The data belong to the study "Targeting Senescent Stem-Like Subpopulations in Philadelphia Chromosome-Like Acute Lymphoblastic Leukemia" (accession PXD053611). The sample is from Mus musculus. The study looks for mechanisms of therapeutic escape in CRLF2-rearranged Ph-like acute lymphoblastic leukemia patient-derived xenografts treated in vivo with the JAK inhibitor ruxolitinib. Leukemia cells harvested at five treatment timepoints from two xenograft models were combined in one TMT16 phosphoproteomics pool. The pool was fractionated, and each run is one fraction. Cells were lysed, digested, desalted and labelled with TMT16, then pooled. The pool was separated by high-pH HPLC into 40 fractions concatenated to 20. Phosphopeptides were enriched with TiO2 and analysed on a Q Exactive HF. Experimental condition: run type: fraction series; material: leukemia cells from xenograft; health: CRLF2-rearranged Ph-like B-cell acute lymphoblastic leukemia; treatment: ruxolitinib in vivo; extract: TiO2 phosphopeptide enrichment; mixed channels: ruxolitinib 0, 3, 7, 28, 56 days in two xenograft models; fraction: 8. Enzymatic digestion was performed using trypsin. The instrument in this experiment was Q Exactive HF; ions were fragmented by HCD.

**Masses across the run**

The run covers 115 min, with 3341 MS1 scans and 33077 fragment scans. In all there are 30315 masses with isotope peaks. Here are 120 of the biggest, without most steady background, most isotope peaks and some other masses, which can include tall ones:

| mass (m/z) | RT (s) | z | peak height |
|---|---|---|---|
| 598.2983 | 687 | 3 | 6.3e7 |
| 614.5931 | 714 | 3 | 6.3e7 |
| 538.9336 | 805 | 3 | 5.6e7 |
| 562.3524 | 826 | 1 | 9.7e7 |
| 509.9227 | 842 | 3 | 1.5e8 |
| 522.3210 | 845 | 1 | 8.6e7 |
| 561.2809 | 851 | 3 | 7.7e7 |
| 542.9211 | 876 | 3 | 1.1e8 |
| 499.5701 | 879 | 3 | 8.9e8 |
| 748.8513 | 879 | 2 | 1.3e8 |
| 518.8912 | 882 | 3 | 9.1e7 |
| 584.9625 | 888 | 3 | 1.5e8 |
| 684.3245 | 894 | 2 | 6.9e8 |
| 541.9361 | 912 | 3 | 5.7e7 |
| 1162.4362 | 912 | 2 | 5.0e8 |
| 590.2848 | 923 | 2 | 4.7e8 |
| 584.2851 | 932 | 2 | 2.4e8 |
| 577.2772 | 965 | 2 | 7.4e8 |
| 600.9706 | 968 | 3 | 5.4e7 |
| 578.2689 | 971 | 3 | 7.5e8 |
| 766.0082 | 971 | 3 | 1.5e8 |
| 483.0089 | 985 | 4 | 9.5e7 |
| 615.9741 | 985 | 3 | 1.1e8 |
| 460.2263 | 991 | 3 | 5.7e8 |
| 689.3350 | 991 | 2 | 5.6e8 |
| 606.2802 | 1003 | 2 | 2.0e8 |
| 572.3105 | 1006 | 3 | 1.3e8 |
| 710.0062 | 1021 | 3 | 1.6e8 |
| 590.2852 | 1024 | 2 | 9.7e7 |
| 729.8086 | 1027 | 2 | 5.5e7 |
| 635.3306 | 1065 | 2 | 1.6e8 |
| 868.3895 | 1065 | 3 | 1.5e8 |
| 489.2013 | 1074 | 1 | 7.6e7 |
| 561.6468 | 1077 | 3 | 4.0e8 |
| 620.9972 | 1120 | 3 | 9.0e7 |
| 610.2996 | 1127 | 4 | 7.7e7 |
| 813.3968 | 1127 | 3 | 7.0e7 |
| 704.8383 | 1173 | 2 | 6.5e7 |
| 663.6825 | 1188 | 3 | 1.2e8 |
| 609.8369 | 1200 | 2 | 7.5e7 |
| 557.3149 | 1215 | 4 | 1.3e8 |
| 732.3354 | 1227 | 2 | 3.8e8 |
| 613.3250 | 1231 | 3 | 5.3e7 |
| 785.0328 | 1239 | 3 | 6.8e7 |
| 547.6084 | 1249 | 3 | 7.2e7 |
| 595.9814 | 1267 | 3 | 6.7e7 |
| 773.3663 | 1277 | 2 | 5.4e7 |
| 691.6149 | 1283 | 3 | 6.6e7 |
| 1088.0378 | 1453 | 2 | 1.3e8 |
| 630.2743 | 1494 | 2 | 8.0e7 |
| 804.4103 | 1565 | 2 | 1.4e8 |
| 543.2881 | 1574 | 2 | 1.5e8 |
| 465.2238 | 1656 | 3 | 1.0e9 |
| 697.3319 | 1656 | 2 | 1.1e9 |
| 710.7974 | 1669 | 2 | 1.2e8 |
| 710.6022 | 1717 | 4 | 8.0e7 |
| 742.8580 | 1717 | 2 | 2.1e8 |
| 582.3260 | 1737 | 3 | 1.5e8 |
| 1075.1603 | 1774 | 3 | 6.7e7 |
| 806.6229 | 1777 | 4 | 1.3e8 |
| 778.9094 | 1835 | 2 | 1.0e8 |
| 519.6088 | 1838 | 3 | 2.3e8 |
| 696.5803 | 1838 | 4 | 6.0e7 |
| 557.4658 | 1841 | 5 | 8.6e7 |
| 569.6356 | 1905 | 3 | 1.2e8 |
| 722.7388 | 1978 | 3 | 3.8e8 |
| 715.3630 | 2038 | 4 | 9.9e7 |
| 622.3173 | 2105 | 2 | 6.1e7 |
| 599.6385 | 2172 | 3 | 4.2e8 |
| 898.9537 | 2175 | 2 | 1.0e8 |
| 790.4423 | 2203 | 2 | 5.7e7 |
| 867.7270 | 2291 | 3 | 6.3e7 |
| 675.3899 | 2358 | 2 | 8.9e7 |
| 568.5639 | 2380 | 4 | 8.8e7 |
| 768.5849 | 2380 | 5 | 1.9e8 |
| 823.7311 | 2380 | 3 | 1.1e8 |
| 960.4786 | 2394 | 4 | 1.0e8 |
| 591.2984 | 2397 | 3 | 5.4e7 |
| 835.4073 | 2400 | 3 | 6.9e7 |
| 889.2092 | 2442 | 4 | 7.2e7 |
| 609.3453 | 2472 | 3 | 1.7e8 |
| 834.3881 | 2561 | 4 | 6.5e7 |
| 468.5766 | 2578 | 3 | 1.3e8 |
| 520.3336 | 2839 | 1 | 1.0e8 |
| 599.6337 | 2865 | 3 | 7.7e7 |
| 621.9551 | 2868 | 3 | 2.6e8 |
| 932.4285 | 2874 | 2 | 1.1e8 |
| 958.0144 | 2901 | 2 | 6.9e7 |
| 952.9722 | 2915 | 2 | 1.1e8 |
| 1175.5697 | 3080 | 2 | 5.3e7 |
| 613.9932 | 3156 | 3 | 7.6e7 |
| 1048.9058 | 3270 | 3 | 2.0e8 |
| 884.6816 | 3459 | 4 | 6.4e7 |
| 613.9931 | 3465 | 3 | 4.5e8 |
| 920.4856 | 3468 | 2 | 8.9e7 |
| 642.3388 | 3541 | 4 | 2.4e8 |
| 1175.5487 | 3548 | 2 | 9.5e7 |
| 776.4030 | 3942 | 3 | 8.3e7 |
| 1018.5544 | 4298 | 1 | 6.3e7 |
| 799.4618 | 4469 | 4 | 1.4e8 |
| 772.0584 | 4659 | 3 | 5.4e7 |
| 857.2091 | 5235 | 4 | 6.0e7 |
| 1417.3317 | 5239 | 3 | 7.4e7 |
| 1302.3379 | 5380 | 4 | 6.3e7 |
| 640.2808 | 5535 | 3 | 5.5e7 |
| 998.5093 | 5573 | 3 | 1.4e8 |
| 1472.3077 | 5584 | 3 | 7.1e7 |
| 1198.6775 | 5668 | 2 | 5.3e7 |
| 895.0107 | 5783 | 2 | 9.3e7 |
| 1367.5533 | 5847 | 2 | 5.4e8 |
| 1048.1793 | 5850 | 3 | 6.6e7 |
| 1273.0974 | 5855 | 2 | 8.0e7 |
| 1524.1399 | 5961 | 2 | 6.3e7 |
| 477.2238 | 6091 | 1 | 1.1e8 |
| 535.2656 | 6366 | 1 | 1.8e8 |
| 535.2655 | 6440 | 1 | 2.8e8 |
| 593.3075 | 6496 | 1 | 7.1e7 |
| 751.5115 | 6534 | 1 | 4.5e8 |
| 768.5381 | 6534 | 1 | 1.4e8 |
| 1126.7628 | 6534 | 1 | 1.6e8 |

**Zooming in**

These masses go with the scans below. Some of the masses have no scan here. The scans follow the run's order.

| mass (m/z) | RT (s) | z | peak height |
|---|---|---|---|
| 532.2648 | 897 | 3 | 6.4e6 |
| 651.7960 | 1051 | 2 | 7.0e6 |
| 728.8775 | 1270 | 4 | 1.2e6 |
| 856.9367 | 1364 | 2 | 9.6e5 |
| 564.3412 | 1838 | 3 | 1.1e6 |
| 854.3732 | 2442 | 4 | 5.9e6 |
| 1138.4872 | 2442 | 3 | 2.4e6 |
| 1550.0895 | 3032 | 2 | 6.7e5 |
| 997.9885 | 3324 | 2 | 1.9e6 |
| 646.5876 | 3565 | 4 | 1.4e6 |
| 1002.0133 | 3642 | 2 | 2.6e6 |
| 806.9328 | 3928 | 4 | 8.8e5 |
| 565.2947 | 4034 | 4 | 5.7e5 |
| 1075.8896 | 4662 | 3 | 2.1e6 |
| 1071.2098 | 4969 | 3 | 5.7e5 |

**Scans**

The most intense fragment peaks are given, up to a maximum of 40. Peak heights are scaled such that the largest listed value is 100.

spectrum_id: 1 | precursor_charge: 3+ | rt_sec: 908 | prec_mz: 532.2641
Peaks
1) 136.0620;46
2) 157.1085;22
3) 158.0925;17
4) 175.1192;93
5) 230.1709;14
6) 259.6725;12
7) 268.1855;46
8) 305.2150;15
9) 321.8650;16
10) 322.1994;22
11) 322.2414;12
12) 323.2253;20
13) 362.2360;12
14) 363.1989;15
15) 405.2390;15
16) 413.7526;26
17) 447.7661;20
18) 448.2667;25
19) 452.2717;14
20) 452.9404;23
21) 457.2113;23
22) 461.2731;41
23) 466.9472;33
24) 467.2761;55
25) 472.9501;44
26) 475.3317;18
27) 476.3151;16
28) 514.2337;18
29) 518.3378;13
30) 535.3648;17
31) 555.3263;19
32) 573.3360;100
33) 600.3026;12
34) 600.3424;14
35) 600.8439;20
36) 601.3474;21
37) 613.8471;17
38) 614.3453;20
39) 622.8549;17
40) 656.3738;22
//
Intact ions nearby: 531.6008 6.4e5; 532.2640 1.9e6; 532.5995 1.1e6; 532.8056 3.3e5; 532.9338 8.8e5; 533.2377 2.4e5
Putative peptide: (tmtpro)-GRS(ph)RT(ph)PLTSR
ID confidence: 90%
Assignments: 175.1192 y_1+, 363.1989 y_3+, 573.3360 y_5+, 362.2360 b_1+, 518.3378 b_2+, 259.6725 b_2++, 157.1085 y_1-H2O+, 158.0925 y_1-NH3+, 555.3263 y_5-H2O+, 656.3738 y_6-H3PO4+, 305.2150 tag ion

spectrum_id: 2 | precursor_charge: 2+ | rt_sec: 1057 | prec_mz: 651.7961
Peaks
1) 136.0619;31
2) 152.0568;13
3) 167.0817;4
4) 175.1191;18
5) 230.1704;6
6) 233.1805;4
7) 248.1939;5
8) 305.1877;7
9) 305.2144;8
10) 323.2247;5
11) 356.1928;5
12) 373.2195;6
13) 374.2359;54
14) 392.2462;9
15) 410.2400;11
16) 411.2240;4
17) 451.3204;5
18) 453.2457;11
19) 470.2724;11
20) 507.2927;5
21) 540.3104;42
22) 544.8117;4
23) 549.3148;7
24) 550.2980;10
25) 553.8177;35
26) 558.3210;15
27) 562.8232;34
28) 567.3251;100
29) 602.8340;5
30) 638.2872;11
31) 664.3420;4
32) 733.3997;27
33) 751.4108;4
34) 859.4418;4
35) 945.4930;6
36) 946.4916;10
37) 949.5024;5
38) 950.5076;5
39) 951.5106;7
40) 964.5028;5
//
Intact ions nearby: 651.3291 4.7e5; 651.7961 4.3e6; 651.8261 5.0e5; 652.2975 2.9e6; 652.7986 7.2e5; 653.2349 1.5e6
Putative peptide: (tmtpro)-SC(cam)S(ph)NPTPR
ID confidence: 45%
Could also be: (tmtpro)-S(ph)C(cam)SNPTPR 30%
The peaks do not settle the modification site.
Assignments for the leading candidate: 175.1191 y_1+, 373.2195 y_3+, 470.2724 y_4+, 392.2462 b_1+, 356.1928 y_3-NH3+, 453.2457 y_4-NH3+, 305.2144 tag ion

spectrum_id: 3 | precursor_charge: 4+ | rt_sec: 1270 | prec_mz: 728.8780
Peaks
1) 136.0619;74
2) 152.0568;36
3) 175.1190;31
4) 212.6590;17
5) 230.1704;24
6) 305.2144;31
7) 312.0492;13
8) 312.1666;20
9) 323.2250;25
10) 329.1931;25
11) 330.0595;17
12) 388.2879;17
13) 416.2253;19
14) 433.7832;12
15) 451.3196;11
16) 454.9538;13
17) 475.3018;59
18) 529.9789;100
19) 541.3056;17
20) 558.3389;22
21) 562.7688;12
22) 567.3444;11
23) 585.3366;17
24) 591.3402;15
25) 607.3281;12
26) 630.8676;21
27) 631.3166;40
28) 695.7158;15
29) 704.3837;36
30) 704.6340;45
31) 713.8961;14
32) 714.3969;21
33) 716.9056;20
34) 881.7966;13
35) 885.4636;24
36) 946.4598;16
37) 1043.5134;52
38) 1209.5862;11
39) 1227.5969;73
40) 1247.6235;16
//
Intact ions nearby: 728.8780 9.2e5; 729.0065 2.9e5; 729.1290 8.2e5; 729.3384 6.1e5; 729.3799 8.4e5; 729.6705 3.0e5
Putative peptide: (tmtpro)-QSRPANK(tmtpro)QS(ph)PSPSEVSQSPGR
ID confidence: 70%
Could also be: (tmtpro)-QS(ph)RPANK(tmtpro)QSPSPSEVSQSPGR 10%; (tmtpro)-QSRPANK(tmtpro)QSPS(ph)PSEVSQSPGR 5%
The peaks do not settle the modification site.
Assignments for the leading candidate: 175.1190 y_1+, 329.1931 y_3+, 416.2253 y_4+, 631.3166 y_6+, 946.4598 y_9+, 1043.5134 y_10+, 1227.5969 y_12+, 312.1666 y_3-NH3+, 1209.5862 y_12-H2O+, 704.3837 parent-H3PO4++++, 305.2144 tag ion, 704.6340 parent-H3PO4++++ isotope

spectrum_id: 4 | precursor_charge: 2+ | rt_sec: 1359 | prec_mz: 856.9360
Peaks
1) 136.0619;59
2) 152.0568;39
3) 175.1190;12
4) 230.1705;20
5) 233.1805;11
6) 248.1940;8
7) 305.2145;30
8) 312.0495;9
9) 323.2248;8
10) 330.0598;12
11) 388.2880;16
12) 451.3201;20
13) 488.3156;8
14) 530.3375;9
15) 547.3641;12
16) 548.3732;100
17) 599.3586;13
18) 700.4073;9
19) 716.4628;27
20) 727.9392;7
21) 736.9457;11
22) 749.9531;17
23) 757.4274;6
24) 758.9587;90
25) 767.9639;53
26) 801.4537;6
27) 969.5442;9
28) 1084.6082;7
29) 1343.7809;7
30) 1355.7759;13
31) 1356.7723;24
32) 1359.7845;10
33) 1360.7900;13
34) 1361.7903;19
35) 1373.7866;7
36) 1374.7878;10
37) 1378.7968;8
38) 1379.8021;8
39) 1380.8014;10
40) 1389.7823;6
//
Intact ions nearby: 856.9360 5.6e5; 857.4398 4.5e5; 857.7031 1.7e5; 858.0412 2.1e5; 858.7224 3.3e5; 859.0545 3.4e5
Putative peptide: (tmtpro)-S(ph)RS(ph)TTPAPK(tmtpro)
ID confidence: 30%
Could also be: (tmtpro)-S(ph)RSTT(ph)PAPK(tmtpro) 25%; (tmtpro)-S(ph)RST(ph)TPAPK(tmtpro) 15%; (tmtpro)-SRS(ph)TT(ph)PAPK(tmtpro) 10%
The peaks do not settle the modification site.
Assignments for the leading candidate: 451.3201 y_1+, 548.3732 y_2+, 716.4628 y_4+, 530.3375 b_2-H3PO4+, 305.2145 tag ion

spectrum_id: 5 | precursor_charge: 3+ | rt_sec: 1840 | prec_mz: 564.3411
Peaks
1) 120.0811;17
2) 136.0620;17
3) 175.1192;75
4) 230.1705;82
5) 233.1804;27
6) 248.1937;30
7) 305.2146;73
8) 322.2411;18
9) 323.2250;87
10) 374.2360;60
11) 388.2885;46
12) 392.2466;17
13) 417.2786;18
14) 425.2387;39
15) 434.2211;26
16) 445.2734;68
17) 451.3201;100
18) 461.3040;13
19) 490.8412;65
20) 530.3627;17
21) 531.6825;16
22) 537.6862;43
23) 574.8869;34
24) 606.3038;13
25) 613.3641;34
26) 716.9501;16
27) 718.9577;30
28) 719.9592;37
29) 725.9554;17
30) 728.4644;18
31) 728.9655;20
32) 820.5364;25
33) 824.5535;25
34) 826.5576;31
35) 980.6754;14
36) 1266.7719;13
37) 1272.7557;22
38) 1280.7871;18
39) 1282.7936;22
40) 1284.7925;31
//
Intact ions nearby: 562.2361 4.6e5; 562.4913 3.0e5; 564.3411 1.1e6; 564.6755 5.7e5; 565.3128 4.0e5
Putative peptide: (tmtpro)-S(ph)APAPK(tmtpro)K(tmtpro)
ID confidence: 95%
Assignments: 451.3201 y_1+, 980.6754 y_3+, 490.8412 y_3++, 574.8869 y_5++, 445.2734 b_2-H3PO4+, 613.3641 b_4-H3PO4+, 531.6825 parent-H3PO4+++, 305.2146 tag ion

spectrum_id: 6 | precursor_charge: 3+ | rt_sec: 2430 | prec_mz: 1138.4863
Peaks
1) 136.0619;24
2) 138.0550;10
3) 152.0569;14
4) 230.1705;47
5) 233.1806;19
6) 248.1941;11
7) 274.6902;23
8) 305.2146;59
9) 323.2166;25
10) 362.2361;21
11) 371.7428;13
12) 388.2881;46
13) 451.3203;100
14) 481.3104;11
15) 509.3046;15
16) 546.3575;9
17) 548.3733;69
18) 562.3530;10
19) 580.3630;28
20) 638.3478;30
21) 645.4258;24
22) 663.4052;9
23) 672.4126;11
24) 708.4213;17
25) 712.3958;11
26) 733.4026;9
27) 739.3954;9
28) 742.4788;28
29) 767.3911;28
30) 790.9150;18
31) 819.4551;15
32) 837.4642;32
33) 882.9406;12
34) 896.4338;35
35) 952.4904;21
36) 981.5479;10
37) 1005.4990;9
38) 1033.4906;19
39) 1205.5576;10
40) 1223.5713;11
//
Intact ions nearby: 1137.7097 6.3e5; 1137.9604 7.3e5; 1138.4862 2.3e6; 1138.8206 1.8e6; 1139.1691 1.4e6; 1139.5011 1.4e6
Putative peptide: (tmtpro)-GFEEEHK(tmtpro)DS(ph)DDDS(ph)SDDEQEK(tmtpro)
ID confidence: 50%
Could also be: (tmtpro)-GFEEEHK(tmtpro)DS(ph)DDDSS(ph)DDEQEK(tmtpro) 45%
The peaks do not settle the modification site.
Assignments for the leading candidate: 451.3203 y_1+, 580.3630 y_2+, 708.4213 y_3+, 837.4642 y_4+, 952.4904 y_5+, 362.2361 b_1+, 509.3046 b_2+, 638.3478 b_3+, 767.3911 b_4+, 896.4338 b_5+, 1033.4906 b_6+, 733.4026 b_7++, 790.9150 b_8++, 562.3530 y_2-H2O+, 819.4551 y_4-H2O+, 1223.5713 y_8-H3PO4+, 882.9406 b_10-H3PO4++, 481.3104 a_2+, 739.3954 a_4+, 1005.4990 a_6+, 305.2146 tag ion

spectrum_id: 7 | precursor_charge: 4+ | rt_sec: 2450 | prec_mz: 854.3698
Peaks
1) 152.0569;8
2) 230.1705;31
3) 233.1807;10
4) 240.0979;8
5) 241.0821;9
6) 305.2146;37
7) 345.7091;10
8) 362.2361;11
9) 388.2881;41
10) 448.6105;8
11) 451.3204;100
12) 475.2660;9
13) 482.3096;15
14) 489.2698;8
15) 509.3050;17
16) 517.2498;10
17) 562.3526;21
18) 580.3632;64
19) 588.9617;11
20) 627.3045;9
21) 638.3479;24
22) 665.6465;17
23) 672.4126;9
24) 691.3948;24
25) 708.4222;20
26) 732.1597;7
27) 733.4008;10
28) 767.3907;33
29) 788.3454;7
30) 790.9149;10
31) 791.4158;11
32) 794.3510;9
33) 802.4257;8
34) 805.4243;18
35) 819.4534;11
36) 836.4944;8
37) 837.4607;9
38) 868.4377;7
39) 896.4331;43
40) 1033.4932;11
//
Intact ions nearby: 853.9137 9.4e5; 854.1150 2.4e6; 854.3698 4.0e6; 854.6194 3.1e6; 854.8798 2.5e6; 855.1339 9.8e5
Putative peptide: (tmtpro)-GFEEEHK(tmtpro)DSDDDS(ph)S(ph)DDEQEK(tmtpro) with an M+1 precursor
ID confidence: 35%
Could also be: (tmtpro)-GFEEEHK(tmtpro)DS(ph)DDDS(ph)SDDEQEK(tmtpro) with an M+1 precursor 30%; (tmtpro)-GFEEEHK(tmtpro)DS(ph)DDDSS(ph)DDEQEK(tmtpro) with an M+1 precursor 30%
The peaks do not settle the modification site.
Assignments for the leading candidate: 451.3204 y_1+, 580.3632 y_2+, 708.4222 y_3+, 837.4607 y_4+, 362.2361 b_1+, 509.3050 b_2+, 638.3479 b_3+, 767.3907 b_4+, 896.4331 b_5+, 1033.4932 b_6+, 517.2498 b_6++, 733.4008 b_7++, 489.2698 b_7+++, 790.9149 b_8++, 562.3526 y_2-H2O+, 691.3948 y_3-NH3+, 345.7091 y_3-H2O++, 819.4534 y_4-H2O+, 868.4377 a_5+, 305.2146 tag ion, 791.4158 b_8++ isotope

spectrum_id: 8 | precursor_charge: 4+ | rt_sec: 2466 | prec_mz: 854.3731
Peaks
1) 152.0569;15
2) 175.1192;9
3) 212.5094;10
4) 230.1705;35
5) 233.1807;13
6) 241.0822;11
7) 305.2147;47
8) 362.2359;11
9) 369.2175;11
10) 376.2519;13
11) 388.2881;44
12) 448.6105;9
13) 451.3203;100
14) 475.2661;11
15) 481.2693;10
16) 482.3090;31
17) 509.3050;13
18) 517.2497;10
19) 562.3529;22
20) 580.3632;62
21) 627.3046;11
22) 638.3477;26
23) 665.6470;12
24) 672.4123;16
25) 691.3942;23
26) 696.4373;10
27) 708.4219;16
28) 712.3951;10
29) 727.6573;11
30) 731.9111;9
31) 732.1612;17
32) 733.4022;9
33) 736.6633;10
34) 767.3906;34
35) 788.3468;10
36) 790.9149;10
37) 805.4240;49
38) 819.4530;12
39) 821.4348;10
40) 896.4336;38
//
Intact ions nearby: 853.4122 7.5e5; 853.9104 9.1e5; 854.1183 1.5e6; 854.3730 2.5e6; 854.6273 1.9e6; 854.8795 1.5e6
Putative peptide: (tmtpro)-GFEEEHK(tmtpro)DSDDDS(ph)S(ph)DDEQEK(tmtpro) with an M+1 precursor
ID confidence: 30%
Could also be: (tmtpro)-GFEEEHK(tmtpro)DS(ph)DDDS(ph)SDDEQEK(tmtpro) with an M+1 precursor 30%; (tmtpro)-GFEEEHK(tmtpro)DS(ph)DDDSS(ph)DDEQEK(tmtpro) with an M+1 precursor 25%
The peaks do not settle the modification site.
Assignments for the leading candidate: 451.3203 y_1+, 580.3632 y_2+, 708.4219 y_3+, 362.2359 b_1+, 509.3050 b_2+, 638.3477 b_3+, 767.3906 b_4+, 896.4336 b_5+, 517.2497 b_6++, 733.4022 b_7++, 790.9149 b_8++, 562.3529 y_2-H2O+, 691.3942 y_3-NH3+, 819.4530 y_4-H2O+, 305.2147 tag ion

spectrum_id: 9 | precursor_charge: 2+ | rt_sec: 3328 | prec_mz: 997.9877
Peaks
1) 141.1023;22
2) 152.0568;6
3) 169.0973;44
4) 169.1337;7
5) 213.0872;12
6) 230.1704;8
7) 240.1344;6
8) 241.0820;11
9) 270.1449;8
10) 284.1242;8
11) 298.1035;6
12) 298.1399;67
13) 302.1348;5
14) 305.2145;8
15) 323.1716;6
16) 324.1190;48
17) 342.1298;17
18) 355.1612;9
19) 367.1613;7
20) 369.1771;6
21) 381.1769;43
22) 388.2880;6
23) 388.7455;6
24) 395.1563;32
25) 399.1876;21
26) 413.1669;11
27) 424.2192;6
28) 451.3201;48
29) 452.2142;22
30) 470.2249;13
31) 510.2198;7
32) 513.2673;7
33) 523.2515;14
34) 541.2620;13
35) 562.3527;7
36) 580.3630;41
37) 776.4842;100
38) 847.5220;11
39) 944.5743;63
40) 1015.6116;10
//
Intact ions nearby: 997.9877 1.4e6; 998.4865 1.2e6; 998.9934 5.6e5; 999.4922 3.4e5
Putative peptide: (ac)-S(ph)ETAPAETAAPAPVEK(tmtpro)
ID confidence: 55%
Could also be: (ac)-SET(ph)APAETAAPAPVEK(tmtpro) 25%; (ac)-SETAPAET(ph)AAPAPVEK(tmtpro) 15%
The peaks do not settle the modification site.
Assignments for the leading candidate: 451.3201 y_1+, 580.3630 y_2+, 776.4842 y_4+, 847.5220 y_5+, 944.5743 y_6+, 1015.6116 y_7+, 562.3527 y_2-H2O+, 241.0820 b_2-H3PO4+, 342.1298 b_3-H3PO4+, 413.1669 b_4-H3PO4+, 510.2198 b_5-H3PO4+, 141.1023 int. AP-CO, 169.0973 int. AP, 240.1344 int. APA, 270.1449 int. TAP, 284.1242 int. ETA-H2O, 298.1399 int. PAE, 302.1348 int. ETA, 369.1771 int. APAE, 399.1876 int. ETAP, 470.2249 int. PAETA, 541.2620 int. PAETAA, 305.2145 tag ion

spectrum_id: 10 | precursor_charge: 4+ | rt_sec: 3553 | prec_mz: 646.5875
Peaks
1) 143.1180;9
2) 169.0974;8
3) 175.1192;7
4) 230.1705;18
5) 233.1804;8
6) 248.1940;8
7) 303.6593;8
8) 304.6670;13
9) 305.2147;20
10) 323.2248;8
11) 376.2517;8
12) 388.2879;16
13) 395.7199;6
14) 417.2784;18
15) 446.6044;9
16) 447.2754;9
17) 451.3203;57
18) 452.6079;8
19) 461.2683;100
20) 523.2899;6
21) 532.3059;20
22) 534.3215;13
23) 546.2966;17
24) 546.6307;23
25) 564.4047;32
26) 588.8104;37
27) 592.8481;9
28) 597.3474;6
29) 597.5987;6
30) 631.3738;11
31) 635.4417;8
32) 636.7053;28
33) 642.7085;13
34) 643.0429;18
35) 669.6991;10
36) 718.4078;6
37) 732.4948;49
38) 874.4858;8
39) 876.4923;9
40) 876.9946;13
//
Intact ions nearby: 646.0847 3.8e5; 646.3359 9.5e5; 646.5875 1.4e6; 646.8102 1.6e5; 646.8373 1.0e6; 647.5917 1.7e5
Putative peptide: no reliable match

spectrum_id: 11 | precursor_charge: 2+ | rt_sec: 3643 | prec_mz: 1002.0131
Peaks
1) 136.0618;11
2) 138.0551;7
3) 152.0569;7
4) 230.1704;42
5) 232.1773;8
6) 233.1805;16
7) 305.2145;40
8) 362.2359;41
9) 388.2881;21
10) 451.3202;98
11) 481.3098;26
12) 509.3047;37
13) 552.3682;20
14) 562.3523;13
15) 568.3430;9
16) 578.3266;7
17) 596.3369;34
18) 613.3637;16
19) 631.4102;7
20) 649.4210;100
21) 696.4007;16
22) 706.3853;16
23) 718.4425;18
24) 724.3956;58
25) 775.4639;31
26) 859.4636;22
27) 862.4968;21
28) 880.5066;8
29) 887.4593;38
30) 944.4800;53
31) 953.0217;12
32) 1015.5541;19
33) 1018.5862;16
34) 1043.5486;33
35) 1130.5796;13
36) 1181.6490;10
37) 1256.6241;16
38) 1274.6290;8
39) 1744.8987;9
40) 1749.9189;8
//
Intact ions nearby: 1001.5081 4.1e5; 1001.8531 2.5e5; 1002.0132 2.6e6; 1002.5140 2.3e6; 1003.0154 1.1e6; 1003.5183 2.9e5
Putative peptide: (tmtpro)-GFSQYGVSGS(ph)PTK(tmtpro)
ID confidence: 99%
Assignments: 451.3202 y_1+, 552.3682 y_2+, 649.4210 y_3+, 362.2359 b_1+, 509.3047 b_2+, 596.3369 b_3+, 724.3956 b_4+, 887.4593 b_5+, 944.4800 b_6+, 1043.5486 b_7+, 1130.5796 b_8+, 631.4102 y_3-H2O+, 718.4425 y_4-H3PO4+, 775.4639 y_5-H3PO4+, 862.4968 y_6-H3PO4+, 1018.5862 y_8-H3PO4+, 1181.6490 y_9-H3PO4+, 578.3266 b_3-H2O+, 706.3853 b_4-H2O+, 1256.6241 b_10-H3PO4+, 481.3098 a_2+, 568.3430 a_3+, 696.4007 a_4+, 859.4636 a_5+, 1015.5541 a_7+, 953.0217 parent-H3PO4++, 305.2145 tag ion

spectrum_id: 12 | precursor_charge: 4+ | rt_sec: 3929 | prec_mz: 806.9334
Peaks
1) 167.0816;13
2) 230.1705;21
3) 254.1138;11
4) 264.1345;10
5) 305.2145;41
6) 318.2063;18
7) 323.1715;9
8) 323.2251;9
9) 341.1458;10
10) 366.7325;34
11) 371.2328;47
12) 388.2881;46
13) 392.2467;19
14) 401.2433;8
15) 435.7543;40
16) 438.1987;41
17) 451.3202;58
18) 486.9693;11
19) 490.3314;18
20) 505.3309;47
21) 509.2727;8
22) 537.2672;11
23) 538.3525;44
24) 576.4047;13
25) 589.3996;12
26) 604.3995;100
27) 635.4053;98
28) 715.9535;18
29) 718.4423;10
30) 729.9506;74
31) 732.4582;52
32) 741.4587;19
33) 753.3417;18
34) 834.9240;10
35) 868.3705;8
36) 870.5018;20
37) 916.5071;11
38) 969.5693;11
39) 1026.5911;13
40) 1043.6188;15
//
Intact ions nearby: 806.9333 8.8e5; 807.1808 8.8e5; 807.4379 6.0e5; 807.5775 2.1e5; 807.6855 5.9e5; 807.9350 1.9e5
Putative peptide: (tmtpro)-SLVHEVGK(tmtpro)PPQDVTDDS(ph)PPSK(tmtpro)
ID confidence: 95%
Assignments: 451.3202 y_1+, 538.3525 y_2+, 635.4053 y_3+, 318.2063 y_3++, 732.4582 y_4+, 366.7325 y_4++, 392.2467 b_1+, 505.3309 b_2+, 604.3995 b_3+, 741.4587 b_4+, 371.2328 b_4++, 870.5018 b_5+, 435.7543 b_5++, 969.5693 b_6+, 1026.5911 b_7+, 729.9506 b_8++, 486.9693 b_8+++, 401.2433 y_5-H3PO4++, 916.5071 y_6-H3PO4+, 834.9240 y_13-H3PO4++, 576.4047 a_3+, 323.1715 int. PPQ, 341.1458 int. PQD, 438.1987 int. PPQD, 490.3314 int. GK(tmtpro), 537.2672 int. PPQDV, 589.3996 int. VGK(tmtpro), 718.4423 int. EVGK(tmtpro), 305.2145 tag ion

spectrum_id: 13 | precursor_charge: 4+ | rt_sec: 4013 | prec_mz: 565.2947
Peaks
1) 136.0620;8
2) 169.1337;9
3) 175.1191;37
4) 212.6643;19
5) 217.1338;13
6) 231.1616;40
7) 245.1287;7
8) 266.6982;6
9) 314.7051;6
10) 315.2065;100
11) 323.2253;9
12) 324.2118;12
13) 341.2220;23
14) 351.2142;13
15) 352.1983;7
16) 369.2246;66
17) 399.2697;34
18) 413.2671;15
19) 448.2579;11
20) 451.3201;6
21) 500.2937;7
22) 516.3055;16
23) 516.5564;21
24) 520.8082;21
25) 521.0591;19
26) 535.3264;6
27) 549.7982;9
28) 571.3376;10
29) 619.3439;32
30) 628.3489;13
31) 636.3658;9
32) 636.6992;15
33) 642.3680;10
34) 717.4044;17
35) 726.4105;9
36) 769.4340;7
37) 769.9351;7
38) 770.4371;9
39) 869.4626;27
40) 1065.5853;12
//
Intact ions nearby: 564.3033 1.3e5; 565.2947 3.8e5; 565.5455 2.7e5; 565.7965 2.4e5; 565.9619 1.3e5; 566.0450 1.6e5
Putative peptide: (tmtpro)-RVS(ph)PVPFQSGRIT(ph)PPR
ID confidence: 25%
Could also be: (tmtpro)-RVS(ph)PVPFQS(ph)GRITPPR 5%
The peaks do not settle the modification site.
Assignments for the leading candidate: 175.1191 y_1+, 369.2246 y_3+, 231.1616 b_1++, 351.2142 y_3-H2O+, 352.1983 y_3-NH3+, 619.3439 y_11-H3PO4++, 717.4044 y_13-H3PO4++, 315.2065 b_3-H3PO4++, 413.2671 b_5-H3PO4++, 535.3264 b_7-H3PO4++, 217.1338 int. PF-CO, 245.1287 int. PF

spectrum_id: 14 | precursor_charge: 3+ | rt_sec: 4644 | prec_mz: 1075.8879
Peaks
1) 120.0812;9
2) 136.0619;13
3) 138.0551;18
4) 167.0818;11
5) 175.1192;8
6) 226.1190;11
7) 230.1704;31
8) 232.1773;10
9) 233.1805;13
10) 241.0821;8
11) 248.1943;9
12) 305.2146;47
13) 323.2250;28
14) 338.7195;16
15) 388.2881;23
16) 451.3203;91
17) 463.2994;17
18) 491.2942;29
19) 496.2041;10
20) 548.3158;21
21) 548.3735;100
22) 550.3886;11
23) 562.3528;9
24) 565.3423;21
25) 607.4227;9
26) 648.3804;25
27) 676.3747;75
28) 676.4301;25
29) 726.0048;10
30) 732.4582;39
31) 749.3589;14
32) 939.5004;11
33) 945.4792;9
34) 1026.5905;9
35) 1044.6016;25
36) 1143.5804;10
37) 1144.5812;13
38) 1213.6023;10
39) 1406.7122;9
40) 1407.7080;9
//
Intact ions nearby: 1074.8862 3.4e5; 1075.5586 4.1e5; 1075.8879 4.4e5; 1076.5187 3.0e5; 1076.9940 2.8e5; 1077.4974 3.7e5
Putative peptide: (tmtpro)-WGQPPS(ph)PTPVPRPPDADPNTPSPK(tmtpro) with an M+2 precursor
ID confidence: 90%
Assignments: 451.3203 y_1+, 548.3735 y_2+, 732.4582 y_4+, 1044.6016 y_7+, 491.2942 b_1+, 548.3158 b_2+, 676.3747 b_3+, 1026.5905 y_7-H2O+, 939.5004 b_6-H3PO4+, 463.2994 a_1+, 648.3804 a_3+, 226.1190 int. QP, 496.2041 int. PPDAD, 305.2146 tag ion

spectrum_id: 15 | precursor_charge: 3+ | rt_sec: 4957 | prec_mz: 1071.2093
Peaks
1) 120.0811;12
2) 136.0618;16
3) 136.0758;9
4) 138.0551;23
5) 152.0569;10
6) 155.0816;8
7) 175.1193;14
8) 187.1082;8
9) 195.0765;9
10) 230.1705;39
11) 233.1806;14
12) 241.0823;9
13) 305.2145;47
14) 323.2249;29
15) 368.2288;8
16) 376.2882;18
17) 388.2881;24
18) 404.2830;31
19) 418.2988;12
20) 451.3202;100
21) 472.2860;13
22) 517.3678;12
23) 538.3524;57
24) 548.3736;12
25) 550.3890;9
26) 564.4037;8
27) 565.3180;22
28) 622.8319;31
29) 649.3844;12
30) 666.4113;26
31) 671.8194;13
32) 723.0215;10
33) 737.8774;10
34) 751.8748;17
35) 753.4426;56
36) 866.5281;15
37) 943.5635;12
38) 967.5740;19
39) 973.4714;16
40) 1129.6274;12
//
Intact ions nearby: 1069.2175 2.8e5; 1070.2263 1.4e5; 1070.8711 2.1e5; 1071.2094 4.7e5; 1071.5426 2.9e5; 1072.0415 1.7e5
Putative peptide: (tmtpro)-VLSRNS(ph)ADDEELTNDSLTLSQSK(tmtpro) with an M+1 precursor
ID confidence: 75%
Could also be: (tmtpro)-VLS(ph)RNSADDEELTNDSLTLSQSK(tmtpro) with an M+1 precursor 25%
The peaks do not settle the modification site.
Assignments for the leading candidate: 451.3202 y_1+, 538.3524 y_2+, 666.4113 y_3+, 753.4426 y_4+, 866.5281 y_5+, 967.5740 y_6+, 404.2830 b_1+, 517.3678 b_2+, 671.8194 b_9++, 649.3844 y_3-NH3+, 943.5635 b_6-H3PO4+, 472.2860 b_6-H3PO4++, 1129.6274 b_8-H3PO4+, 565.3180 b_8-H3PO4++, 622.8319 b_9-H3PO4++, 751.8748 b_11-H3PO4++, 973.4714 b_15-H3PO4++, 376.2882 a_1+, 305.2145 tag ion

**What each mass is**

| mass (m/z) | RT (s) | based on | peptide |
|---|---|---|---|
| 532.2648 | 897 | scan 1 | (tmtpro)-GRS(ph)RT(ph)PLTSR |
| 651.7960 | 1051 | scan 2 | (tmtpro)-SC(cam)S(ph)NPTPR (only a guess) |
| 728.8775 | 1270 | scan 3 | (tmtpro)-QSRPANK(tmtpro)QS(ph)PSPSEVSQSPGR (site uncertain) |
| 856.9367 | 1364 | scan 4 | (tmtpro)-S(ph)RS(ph)TTPAPK(tmtpro) (site uncertain) |
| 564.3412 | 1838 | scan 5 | (tmtpro)-S(ph)APAPK(tmtpro)K(tmtpro) |
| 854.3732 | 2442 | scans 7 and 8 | (tmtpro)-GFEEEHK(tmtpro)DSDDDS(ph)S(ph)DDEQEK(tmtpro) with an M+1 precursor (site uncertain) |
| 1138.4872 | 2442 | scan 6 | (tmtpro)-GFEEEHK(tmtpro)DS(ph)DDDS(ph)SDDEQEK(tmtpro) (site uncertain) |
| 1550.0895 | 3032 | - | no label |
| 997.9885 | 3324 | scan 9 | (ac)-S(ph)ETAPAETAAPAPVEK(tmtpro) (site uncertain) |
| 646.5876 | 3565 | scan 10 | no label |
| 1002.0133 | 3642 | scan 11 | (tmtpro)-GFSQYGVSGS(ph)PTK(tmtpro) |
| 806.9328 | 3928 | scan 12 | (tmtpro)-SLVHEVGK(tmtpro)PPQDVTDDS(ph)PPSK(tmtpro) |
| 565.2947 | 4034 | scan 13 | (tmtpro)-RVS(ph)PVPFQSGRIT(ph)PPR (only a guess) |
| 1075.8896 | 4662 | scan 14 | (tmtpro)-WGQPPS(ph)PTPVPRPPDADPNTPSPK(tmtpro) with an M+2 precursor |
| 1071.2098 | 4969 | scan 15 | (tmtpro)-VLSRNS(ph)ADDEELTNDSLTLSQSK(tmtpro) with an M+1 precursor (site uncertain) |